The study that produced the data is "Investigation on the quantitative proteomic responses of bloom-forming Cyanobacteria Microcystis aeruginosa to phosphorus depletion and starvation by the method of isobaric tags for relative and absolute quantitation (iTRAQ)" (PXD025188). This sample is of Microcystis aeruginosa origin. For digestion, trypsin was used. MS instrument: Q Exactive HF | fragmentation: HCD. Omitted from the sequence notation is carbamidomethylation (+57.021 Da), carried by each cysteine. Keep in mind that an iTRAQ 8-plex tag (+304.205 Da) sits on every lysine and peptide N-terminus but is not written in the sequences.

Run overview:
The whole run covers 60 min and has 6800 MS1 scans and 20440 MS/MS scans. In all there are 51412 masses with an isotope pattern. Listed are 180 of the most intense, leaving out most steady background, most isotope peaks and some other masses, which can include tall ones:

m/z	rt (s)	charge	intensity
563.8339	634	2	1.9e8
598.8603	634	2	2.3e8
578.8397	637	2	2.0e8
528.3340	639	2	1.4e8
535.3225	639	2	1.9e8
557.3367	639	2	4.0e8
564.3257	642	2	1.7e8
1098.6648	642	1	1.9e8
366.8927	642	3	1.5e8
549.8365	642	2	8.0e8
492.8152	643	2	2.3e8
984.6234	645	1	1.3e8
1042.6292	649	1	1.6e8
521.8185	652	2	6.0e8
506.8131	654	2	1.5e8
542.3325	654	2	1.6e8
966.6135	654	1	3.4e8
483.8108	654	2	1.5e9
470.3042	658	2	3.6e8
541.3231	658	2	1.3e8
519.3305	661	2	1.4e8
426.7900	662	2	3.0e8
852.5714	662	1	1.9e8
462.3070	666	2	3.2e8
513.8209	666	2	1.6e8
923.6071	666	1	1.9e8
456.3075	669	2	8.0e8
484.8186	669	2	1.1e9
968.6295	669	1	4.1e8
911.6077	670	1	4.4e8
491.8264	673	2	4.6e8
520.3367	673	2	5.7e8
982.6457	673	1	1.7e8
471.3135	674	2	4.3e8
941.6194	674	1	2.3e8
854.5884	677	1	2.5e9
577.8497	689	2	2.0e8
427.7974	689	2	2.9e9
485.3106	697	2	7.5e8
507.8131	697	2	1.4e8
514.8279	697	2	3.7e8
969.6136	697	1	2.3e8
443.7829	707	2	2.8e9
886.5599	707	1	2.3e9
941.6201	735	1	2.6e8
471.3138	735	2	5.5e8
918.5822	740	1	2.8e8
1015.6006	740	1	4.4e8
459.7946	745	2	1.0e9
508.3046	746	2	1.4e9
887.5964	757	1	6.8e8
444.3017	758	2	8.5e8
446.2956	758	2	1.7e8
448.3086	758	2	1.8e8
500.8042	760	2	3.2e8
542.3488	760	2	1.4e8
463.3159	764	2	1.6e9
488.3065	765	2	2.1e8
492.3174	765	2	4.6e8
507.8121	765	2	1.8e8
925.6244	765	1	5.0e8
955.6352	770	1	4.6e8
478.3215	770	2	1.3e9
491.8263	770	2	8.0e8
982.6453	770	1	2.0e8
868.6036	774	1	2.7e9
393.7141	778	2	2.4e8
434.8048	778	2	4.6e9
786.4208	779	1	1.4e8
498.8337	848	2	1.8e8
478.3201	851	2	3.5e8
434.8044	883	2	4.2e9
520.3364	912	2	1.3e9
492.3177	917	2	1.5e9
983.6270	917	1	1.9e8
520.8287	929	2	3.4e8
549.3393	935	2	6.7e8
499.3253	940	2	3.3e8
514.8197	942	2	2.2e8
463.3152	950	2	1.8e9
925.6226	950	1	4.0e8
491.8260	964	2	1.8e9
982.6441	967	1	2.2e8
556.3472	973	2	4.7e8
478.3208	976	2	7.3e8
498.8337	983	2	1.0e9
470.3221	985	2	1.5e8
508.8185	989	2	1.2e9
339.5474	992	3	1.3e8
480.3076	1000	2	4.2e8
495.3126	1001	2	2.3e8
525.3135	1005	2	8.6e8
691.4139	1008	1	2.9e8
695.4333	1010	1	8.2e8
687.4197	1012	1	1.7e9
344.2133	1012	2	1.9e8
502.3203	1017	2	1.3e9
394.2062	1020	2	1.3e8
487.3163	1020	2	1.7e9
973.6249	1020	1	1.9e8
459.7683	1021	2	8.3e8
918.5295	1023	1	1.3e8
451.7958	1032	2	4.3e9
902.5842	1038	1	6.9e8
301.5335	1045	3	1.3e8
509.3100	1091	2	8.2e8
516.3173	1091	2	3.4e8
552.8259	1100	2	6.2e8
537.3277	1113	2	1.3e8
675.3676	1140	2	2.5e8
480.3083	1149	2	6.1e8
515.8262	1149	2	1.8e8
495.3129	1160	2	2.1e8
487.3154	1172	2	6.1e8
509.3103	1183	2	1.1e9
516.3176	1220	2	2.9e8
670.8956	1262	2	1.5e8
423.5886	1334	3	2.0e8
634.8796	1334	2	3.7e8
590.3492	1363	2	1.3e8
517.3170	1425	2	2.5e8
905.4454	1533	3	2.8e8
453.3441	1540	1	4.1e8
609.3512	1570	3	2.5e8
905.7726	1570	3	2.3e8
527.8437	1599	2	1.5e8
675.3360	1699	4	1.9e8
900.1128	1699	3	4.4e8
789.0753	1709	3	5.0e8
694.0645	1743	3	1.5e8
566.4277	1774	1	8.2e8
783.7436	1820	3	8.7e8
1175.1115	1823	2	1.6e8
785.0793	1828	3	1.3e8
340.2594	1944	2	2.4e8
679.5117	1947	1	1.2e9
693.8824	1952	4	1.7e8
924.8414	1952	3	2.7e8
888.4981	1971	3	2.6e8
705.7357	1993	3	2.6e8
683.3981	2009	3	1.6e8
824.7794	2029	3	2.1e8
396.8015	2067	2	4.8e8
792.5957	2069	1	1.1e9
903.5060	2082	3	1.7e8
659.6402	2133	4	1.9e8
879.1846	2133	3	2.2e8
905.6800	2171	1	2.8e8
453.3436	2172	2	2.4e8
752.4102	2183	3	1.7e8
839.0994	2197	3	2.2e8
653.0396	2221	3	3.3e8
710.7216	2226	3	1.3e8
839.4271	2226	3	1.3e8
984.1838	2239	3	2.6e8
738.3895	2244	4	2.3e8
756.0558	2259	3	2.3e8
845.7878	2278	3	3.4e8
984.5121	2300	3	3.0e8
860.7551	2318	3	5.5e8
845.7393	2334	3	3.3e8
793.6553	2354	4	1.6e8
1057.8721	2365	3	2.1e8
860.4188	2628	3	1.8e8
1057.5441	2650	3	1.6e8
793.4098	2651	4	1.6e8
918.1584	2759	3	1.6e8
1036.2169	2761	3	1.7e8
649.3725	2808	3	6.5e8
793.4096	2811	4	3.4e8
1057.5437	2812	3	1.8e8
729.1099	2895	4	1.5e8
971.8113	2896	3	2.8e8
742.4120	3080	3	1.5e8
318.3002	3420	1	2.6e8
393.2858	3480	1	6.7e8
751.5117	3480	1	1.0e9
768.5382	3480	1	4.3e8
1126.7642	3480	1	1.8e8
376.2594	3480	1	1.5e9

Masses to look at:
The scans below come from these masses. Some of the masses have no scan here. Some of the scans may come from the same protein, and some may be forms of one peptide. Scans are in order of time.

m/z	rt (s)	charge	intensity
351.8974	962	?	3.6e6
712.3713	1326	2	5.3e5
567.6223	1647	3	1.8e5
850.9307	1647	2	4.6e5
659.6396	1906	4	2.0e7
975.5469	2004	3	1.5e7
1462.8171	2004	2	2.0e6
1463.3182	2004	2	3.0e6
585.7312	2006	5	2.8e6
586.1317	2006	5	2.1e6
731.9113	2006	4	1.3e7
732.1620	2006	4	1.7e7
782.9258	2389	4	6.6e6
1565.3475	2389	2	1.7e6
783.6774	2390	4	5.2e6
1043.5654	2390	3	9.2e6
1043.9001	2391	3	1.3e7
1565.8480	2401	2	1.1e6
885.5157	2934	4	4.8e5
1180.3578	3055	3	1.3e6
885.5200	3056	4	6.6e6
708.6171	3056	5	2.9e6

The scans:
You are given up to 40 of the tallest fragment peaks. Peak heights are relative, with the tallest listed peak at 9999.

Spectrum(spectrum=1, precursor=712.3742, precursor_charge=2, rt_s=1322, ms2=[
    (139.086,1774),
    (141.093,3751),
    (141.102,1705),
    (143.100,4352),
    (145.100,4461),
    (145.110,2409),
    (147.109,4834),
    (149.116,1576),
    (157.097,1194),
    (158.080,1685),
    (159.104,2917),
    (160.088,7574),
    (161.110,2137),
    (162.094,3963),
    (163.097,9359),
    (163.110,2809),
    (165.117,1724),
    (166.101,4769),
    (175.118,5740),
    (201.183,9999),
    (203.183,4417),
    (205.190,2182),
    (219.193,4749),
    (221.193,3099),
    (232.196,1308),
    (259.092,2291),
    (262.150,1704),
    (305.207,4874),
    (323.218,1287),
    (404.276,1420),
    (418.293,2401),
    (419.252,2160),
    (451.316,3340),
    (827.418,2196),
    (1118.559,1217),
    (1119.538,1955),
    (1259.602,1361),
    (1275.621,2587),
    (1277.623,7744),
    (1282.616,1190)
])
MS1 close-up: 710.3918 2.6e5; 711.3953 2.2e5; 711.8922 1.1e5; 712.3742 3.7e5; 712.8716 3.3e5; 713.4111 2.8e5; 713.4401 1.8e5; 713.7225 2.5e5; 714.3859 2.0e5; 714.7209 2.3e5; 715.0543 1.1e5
Assignments: 175.118 y1, 827.418 y9, 1118.559 b9
Hits:
1. YEGPVGGPGMR, high, 90%
Source protein: Dihydroxy-acid dehydratase (ilvD, B0JJP7)

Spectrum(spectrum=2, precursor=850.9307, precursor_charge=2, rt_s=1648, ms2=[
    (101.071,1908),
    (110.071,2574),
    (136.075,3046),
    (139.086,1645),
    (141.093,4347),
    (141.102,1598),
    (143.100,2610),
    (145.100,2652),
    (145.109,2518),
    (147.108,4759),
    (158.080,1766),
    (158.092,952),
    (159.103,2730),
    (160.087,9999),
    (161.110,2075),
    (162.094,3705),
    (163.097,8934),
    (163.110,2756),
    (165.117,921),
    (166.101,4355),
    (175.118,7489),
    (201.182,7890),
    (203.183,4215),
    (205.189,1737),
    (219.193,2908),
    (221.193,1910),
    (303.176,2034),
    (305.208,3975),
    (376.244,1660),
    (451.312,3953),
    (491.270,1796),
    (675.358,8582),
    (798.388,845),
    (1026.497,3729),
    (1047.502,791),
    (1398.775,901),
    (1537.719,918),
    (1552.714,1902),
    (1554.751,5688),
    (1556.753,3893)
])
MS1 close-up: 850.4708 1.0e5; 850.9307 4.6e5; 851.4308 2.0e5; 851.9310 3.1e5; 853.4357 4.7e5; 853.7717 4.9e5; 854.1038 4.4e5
Assignments: 175.118 y1, 675.358 y5, 1047.502 y9, 491.270 b2, 798.388 b5, 1026.497 b7, 158.092 y1-NH3, 101.071 immonium Q, 136.075 immonium Y, 305.208 tag ion
Hits:
1. GEYSGLDVQICR, high, 90%
Source protein: Amino acid transport system substrate-binding protein (MAE_57080, B0JHW8)

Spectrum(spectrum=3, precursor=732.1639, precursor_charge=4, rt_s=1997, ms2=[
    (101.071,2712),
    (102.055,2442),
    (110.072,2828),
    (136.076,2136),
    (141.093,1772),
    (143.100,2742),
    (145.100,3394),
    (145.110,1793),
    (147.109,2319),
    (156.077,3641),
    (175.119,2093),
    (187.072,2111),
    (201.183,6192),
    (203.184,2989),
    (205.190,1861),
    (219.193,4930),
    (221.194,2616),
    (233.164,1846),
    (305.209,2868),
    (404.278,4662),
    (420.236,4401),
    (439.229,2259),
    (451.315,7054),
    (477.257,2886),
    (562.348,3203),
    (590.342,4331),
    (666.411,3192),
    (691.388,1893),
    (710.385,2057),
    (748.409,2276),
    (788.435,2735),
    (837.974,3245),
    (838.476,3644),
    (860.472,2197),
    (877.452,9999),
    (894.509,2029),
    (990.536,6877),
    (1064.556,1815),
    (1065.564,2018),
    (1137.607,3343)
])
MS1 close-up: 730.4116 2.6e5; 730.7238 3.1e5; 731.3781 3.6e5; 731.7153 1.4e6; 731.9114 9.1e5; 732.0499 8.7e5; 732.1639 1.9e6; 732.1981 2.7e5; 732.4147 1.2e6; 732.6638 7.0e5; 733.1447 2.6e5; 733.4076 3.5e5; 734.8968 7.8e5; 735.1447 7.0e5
Assignments: 451.315 y1, 666.411 y3, 788.435 y11++, 837.974 y12++, 894.509 y13++, 420.236 b1, 477.257 b2, 590.342 b3, 691.388 b4, 748.409 b5, 877.452 b6, 990.536 b7, 1137.607 b8, 562.348 a3, 187.072 int GE, 101.071 immonium Q, 102.055 immonium E, 305.209 tag ion, 838.476 y12++ isotope
Hits:
1. DGITGELFIVQARPETVQSQK with an M+1 precursor, very high, 99%
Source protein: Phosphoenolpyruvate synthase (MAE_02620, B0JM67)

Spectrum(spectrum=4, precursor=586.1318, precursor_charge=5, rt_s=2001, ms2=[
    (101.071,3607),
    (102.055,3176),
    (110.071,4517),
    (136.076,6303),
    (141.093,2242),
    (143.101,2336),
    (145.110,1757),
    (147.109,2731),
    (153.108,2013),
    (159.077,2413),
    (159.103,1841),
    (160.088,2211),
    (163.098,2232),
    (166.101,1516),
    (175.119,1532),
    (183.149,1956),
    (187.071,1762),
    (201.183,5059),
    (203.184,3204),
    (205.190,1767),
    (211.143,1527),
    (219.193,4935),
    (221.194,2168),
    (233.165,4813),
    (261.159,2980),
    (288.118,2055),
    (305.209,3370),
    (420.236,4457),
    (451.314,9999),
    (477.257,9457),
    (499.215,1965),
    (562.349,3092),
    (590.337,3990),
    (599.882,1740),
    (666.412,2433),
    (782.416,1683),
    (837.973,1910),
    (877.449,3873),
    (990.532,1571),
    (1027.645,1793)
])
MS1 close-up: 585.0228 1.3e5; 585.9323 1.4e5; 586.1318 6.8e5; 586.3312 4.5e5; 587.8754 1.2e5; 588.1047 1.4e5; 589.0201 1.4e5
Assignments: 451.314 y1, 837.973 y12++, 420.236 b1, 477.257 b2, 590.337 b3, 877.449 b6, 990.532 b7, 562.349 a3, 288.118 int TGE, 101.071 immonium Q, 102.055 immonium E, 305.209 tag ion
Hits:
1. DGITGELFIVQARPETVQSQK with an M+2 precursor, high, 90%
Source protein: Phosphoenolpyruvate synthase (MAE_02620, B0JM67)

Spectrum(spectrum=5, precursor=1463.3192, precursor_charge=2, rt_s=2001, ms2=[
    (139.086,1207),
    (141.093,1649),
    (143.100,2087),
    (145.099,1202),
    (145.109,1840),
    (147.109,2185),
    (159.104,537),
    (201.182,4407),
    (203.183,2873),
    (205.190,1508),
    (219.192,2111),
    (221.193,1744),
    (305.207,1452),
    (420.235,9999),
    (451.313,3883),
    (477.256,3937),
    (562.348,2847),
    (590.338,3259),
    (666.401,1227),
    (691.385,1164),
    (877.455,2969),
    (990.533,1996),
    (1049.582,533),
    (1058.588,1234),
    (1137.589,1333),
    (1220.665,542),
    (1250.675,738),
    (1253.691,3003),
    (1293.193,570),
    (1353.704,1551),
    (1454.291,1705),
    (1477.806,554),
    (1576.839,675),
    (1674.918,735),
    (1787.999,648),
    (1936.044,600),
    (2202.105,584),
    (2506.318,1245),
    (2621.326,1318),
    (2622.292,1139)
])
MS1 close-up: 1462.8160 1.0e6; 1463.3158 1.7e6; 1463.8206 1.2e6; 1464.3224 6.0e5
Assignments: 451.313 y1, 666.401 y3, 1220.665 y8, 1674.918 y12, 1787.999 y13, 420.235 b1, 477.256 b2, 590.338 b3, 691.385 b4, 877.455 b6, 990.533 b7, 1137.589 b8, 1250.675 b9, 1477.806 b11, 562.348 a3, 1454.291 precursor-NH3++, 305.207 tag ion
Hits:
1. DGITGELFIVQARPETVQSQK with an M+1 precursor, very high, 99%
Source protein: Phosphoenolpyruvate synthase (MAE_02620, B0JM67)

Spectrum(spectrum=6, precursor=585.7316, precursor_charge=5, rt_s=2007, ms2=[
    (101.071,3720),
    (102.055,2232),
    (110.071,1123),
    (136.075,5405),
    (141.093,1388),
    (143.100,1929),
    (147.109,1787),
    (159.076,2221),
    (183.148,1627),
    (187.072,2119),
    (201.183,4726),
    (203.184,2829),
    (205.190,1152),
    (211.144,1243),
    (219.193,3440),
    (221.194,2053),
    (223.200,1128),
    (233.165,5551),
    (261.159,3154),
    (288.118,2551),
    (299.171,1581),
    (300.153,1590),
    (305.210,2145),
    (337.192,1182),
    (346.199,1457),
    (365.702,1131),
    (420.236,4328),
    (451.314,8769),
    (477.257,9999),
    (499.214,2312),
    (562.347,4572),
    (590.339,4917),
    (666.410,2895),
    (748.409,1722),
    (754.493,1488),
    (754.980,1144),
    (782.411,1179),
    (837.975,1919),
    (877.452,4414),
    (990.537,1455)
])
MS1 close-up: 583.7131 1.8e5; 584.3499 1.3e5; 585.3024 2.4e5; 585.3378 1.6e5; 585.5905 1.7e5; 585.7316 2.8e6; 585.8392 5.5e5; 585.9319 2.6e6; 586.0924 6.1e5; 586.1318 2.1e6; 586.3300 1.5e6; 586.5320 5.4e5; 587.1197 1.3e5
Assignments: 451.314 y1, 666.410 y3, 837.975 y12++, 420.236 b1, 477.257 b2, 590.339 b3, 748.409 b5, 877.452 b6, 990.537 b7, 562.347 a3, 159.076 int TG, 187.072 int GE, 233.165 int LF-CO, 261.159 int LF, 288.118 int TGE, 299.171 int VQA, 300.153 int GEL, 101.071 immonium Q, 102.055 immonium E, 305.210 tag ion
Hits:
1. DGITGELFIVQARPETVQSQK, high, 90%
Source protein: Phosphoenolpyruvate synthase (MAE_02620, B0JM67)

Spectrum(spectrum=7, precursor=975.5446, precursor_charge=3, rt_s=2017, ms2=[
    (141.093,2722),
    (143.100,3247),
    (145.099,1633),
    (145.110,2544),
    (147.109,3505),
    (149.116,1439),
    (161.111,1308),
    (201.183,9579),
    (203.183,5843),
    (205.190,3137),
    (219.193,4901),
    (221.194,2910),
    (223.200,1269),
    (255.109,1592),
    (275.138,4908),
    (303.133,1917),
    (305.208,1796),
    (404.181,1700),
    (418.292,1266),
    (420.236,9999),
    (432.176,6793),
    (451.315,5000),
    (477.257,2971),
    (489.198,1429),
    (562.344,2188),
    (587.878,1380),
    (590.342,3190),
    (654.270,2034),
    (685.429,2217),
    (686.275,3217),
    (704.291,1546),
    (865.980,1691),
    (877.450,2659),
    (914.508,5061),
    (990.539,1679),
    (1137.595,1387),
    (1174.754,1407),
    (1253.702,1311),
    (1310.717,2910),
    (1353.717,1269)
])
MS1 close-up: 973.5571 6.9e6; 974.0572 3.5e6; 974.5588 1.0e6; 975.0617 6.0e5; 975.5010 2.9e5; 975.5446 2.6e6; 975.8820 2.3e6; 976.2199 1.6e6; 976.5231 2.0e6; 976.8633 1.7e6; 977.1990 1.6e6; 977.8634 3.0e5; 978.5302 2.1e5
The same neutral mass as scan 6, at another charge and at about the same time. Recurring here: that scan's b1, b2, b3, b6, b7 and y1.
Assignments: 451.315 y1, 420.236 b1, 477.257 b2, 590.342 b3, 877.450 b6, 990.539 b7, 1137.595 b8, 562.344 a3, 305.208 tag ion
Hits:
1. DGITGELFIVQARPETVQSQK, high, 90%
Source protein: Phosphoenolpyruvate synthase (MAE_02620, B0JM67)

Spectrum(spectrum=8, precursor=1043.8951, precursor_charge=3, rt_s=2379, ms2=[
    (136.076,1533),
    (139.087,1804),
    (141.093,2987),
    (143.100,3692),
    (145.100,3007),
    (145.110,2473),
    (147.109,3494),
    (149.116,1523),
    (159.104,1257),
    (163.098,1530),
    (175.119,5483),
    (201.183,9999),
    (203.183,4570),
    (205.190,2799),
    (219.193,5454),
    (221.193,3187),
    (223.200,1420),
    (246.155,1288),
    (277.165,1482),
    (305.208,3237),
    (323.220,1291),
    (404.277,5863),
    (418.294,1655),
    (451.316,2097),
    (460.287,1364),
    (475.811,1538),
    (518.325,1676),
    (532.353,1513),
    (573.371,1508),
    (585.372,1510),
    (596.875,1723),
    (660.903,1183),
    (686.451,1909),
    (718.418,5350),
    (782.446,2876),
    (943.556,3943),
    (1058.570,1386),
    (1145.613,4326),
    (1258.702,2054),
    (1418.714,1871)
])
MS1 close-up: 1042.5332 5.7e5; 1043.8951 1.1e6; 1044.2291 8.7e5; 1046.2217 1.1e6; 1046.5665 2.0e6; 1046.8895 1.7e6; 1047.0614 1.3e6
Assignments: 175.119 y1, 246.155 y2, 460.287 y4, 573.371 y5, 686.451 y6, 943.556 y8, 1058.570 y9, 1145.613 y10, 1258.702 y11, 1418.714 y12, 404.277 b1, 518.325 b2, 475.811 b3++, 532.353 b4++, 596.875 b5++, 660.903 b6++, 718.418 b7++, 782.446 b8++, 305.208 tag ion
Hits:
1. VNKLEQDQFCISDQEILTLAR with an M+1 precursor, very high, 98%
Source protein: Phosphoenolpyruvate synthase (MAE_02620, B0JM67)

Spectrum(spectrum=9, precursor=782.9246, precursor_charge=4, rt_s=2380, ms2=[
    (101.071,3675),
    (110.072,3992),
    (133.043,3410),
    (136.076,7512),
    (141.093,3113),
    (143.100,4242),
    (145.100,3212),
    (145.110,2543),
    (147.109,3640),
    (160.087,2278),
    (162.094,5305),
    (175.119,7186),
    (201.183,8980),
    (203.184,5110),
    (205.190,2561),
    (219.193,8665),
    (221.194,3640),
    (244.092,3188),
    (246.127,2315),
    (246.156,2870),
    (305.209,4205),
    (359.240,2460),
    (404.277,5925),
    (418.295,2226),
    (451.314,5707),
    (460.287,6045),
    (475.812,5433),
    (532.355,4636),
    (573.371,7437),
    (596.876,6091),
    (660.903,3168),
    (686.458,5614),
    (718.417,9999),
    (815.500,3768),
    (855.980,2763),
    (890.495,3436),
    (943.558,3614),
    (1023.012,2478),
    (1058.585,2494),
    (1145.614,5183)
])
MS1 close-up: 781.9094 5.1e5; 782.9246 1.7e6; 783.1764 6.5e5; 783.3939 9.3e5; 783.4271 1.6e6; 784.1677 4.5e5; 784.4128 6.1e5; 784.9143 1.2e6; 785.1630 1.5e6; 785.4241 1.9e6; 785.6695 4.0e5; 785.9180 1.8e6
Assignments: 175.119 y1, 246.156 y2, 359.240 y3, 460.287 y4, 573.371 y5, 686.458 y6, 815.500 y7, 943.558 y8, 1058.585 y9, 1145.614 y10, 404.277 b1, 475.812 b3++, 532.355 b4++, 596.876 b5++, 660.903 b6++, 718.417 b7++, 855.980 b9++, 244.092 int QD, 101.071 immonium Q, 133.043 immonium C(cam), 305.209 tag ion
Hits:
1. VNKLEQDQFCISDQEILTLAR, very high, 99%
Source protein: Phosphoenolpyruvate synthase (MAE_02620, B0JM67)

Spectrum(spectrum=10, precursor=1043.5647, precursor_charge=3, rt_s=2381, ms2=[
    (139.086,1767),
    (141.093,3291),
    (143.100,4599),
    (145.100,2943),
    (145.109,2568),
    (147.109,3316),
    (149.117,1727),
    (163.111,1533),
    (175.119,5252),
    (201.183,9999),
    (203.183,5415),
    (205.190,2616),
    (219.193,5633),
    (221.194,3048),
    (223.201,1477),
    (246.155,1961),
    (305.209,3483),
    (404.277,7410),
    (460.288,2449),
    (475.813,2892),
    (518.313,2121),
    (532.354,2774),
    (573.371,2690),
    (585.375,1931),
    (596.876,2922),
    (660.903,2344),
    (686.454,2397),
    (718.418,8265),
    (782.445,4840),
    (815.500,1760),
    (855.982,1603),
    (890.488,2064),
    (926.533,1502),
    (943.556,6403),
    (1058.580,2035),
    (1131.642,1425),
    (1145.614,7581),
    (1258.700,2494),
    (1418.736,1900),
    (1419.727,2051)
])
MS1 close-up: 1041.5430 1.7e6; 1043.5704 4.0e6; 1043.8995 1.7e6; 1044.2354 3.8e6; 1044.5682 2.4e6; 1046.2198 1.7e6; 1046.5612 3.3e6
The same neutral mass as scan 9, in a different charge state and at about the same time. The peaks in common include scan 9's y2, y4, y5, y6, y7, y8, y9 and y10.
Assignments: 175.119 y1, 246.155 y2, 460.288 y4, 573.371 y5, 686.454 y6, 815.500 y7, 943.556 y8, 1058.580 y9, 1145.614 y10, 1258.700 y11, 1418.736 y12, 404.277 b1, 475.813 b3++, 532.354 b4++, 596.876 b5++, 660.903 b6++, 718.418 b7++, 782.445 b8++, 855.982 b9++, 926.533 y8-NH3, 1419.727 y12 isotope
Hits:
1. VNKLEQDQFCISDQEILTLAR, very high, 99%
Source protein: Phosphoenolpyruvate synthase (MAE_02620, B0JM67)

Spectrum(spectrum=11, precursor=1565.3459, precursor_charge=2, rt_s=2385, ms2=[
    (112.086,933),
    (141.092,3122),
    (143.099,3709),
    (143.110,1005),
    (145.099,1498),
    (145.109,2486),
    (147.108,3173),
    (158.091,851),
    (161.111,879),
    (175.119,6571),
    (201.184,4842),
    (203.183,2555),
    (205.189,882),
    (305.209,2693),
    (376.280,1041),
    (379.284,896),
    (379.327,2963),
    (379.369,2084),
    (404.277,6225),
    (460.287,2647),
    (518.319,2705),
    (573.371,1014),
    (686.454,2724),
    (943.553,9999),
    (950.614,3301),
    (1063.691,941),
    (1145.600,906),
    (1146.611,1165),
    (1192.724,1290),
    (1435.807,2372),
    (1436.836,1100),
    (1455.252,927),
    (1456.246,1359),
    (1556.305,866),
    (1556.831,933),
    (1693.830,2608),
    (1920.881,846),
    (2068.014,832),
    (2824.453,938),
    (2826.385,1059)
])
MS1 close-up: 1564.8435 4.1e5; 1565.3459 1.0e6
Assignments: 175.119 y1, 460.287 y4, 573.371 y5, 686.454 y6, 943.553 y8, 1145.600 y10, 1693.830 y14, 404.277 b1, 518.319 b2, 950.614 b3, 1063.691 b4, 1192.724 b5, 1435.807 b7, 158.091 y1-NH3, 376.280 a1, 1556.305 precursor-NH3++, 112.086 immonium R-NH3, 305.209 tag ion, 1146.611 y10 isotope
Hits:
1. VNKLEQDQFCISDQEILTLAR with an M+1 precursor, very high, 98%
Source protein: Phosphoenolpyruvate synthase (MAE_02620, B0JM67)

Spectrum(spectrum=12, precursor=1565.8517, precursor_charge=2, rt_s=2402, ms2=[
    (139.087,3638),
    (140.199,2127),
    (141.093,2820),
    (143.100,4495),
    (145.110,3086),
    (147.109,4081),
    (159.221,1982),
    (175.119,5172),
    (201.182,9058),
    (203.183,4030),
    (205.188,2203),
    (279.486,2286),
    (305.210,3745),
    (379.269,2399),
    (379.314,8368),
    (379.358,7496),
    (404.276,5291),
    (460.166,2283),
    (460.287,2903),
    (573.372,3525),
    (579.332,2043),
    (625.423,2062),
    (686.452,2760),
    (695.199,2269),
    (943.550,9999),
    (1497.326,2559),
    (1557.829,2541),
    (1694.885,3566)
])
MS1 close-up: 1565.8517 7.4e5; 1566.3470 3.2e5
Assignments: 175.119 y1, 460.287 y4, 573.372 y5, 686.452 y6, 943.550 y8, 404.276 b1, 460.166 int SDQE, 305.210 tag ion
Hits:
1. VNKLEQDQFCISDQEILTLAR with an M+2 precursor, high, 85%
2. anything else, very low, 15%
Source protein: Phosphoenolpyruvate synthase (MAE_02620, B0JM67)

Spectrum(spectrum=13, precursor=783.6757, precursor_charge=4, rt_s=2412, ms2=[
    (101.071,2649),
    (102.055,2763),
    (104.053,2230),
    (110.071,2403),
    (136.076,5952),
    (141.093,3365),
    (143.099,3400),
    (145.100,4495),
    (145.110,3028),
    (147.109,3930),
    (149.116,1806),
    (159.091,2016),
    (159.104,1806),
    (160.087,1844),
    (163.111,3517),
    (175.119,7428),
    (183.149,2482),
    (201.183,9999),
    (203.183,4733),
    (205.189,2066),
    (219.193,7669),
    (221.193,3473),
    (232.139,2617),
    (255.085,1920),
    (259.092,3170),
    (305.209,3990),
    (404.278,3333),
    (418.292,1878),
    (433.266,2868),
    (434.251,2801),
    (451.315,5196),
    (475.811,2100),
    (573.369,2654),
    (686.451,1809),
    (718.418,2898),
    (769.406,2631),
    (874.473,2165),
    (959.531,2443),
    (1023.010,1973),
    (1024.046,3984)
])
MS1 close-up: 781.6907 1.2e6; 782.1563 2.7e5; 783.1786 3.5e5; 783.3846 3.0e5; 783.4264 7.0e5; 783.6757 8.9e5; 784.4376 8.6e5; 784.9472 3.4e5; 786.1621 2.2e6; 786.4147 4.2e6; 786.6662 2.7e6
Assignments: 175.119 y1, 573.369 y5, 686.451 y6, 404.278 b1, 475.811 b3++, 718.418 b7++, 101.071 immonium Q, 102.055 immonium E, 305.209 tag ion
Hits:
1. VNKLEQDQFCISDQEILTLAR with an M+3 precursor, moderate, 75%
2. VNKLEQDQ[Deamidated]FCISDQEILTLAR with an M+2 precursor, very low, 5%
3. VNKLEQDQFCISDQ[Deamidated]EILTLAR with an M+2 precursor, very low, 5%
Either deamidation, or the instrument picked a heavier isotope.
Source protein: Phosphoenolpyruvate synthase (MAE_02620, B0JM67)

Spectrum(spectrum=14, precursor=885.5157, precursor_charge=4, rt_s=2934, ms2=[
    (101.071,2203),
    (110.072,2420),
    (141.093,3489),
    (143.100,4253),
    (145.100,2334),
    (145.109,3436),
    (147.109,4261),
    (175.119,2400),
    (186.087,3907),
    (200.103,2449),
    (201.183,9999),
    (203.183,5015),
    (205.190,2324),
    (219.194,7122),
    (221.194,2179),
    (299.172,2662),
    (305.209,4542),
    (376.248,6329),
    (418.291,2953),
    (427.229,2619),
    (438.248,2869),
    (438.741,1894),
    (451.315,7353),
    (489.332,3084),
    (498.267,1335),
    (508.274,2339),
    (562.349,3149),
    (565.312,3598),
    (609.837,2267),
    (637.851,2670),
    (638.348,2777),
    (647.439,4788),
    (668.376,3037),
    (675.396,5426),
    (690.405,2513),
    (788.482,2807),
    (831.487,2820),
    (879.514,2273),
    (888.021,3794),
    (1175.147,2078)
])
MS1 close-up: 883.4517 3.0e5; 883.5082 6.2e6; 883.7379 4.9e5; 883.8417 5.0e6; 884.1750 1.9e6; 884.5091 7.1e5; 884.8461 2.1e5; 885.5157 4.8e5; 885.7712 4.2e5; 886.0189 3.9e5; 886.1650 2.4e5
Assignments: 451.315 y1, 647.439 y3, 562.349 b3, 690.405 b4, 101.071 immonium Q
Hits:
1. SAVQNAASIAGMVLTTEALVVEKPVK, low, 60%
2. anything else, low, 40%
Source protein: Chaperonin GroEL (groEL2, B0JMZ9), if the peptide is right

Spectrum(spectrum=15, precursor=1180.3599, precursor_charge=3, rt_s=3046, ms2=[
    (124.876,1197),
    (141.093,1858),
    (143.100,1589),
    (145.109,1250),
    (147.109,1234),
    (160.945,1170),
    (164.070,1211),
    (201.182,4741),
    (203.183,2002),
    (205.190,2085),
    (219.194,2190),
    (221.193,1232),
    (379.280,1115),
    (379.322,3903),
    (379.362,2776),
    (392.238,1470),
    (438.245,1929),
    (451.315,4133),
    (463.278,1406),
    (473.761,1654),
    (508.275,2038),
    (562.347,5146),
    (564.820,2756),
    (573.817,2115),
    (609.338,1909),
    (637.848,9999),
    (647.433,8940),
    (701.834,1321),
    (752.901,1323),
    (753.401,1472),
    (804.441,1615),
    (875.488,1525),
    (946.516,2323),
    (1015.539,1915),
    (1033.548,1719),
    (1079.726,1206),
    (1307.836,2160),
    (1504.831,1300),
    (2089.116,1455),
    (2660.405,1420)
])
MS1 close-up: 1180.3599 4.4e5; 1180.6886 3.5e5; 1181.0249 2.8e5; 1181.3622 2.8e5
Assignments: 451.315 y1, 647.433 y3, 1079.726 y4, 1307.836 y6, 392.238 b1, 463.278 b2, 562.347 b3, 804.441 b5, 875.488 b6, 946.516 b7, 1033.548 b8, 1015.539 b8-H2O
Hits:
1. SAVQNAASIAGMVLTTEALVVEKPVK, high, 90%
Source protein: Chaperonin GroEL (groEL2, B0JMZ9)

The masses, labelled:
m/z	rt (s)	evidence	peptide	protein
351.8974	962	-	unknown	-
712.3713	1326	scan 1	YEGPVGGPGMR	ilvD
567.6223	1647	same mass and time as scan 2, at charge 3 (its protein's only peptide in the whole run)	GEYSGLDVQICR	Amino acid transport system substrate-binding protein (B0JHW8) (rests on one peptide)
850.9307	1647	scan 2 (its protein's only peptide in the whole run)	GEYSGLDVQICR	Amino acid transport system substrate-binding protein (B0JHW8) (rests on one peptide)
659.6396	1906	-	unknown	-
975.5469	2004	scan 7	DGITGELFIVQARPETVQSQK	Phosphoenolpyruvate synthase (B0JM67)
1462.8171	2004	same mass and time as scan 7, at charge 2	DGITGELFIVQARPETVQSQK	Phosphoenolpyruvate synthase (B0JM67)
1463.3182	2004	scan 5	DGITGELFIVQARPETVQSQK with an M+1 precursor	Phosphoenolpyruvate synthase (B0JM67)
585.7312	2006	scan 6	DGITGELFIVQARPETVQSQK	Phosphoenolpyruvate synthase (B0JM67)
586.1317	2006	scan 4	DGITGELFIVQARPETVQSQK with an M+2 precursor	Phosphoenolpyruvate synthase (B0JM67)
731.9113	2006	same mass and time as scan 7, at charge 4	DGITGELFIVQARPETVQSQK	Phosphoenolpyruvate synthase (B0JM67)
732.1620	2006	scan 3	DGITGELFIVQARPETVQSQK with an M+1 precursor	Phosphoenolpyruvate synthase (B0JM67)
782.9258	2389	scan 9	VNKLEQDQFCISDQEILTLAR	Phosphoenolpyruvate synthase (B0JM67)
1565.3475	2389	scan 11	VNKLEQDQFCISDQEILTLAR with an M+1 precursor	Phosphoenolpyruvate synthase (B0JM67)
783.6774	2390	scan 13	VNKLEQDQFCISDQEILTLAR with an M+3 precursor (uncertain)	Phosphoenolpyruvate synthase (B0JM67)
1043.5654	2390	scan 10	VNKLEQDQFCISDQEILTLAR	Phosphoenolpyruvate synthase (B0JM67)
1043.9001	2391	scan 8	VNKLEQDQFCISDQEILTLAR with an M+1 precursor	Phosphoenolpyruvate synthase (B0JM67)
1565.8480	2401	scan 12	VNKLEQDQFCISDQEILTLAR with an M+2 precursor	Phosphoenolpyruvate synthase (B0JM67)
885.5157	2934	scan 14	SAVQNAASIAGMVLTTEALVVEKPVK (uncertain)	groEL2, if the peptide is right
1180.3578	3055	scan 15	SAVQNAASIAGMVLTTEALVVEKPVK	groEL2
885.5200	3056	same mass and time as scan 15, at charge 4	SAVQNAASIAGMVLTTEALVVEKPVK	groEL2
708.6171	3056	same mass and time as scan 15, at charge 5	SAVQNAASIAGMVLTTEALVVEKPVK	groEL2

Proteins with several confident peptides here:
- Scans 3, 4, 5, 6, 7, 8, 9, 10, 11, 12 and 13: 2 peptides of Phosphoenolpyruvate synthase (MAE_02620, B0JM67). These scans cover residues 294-314 and 340-360 of its 813 residues.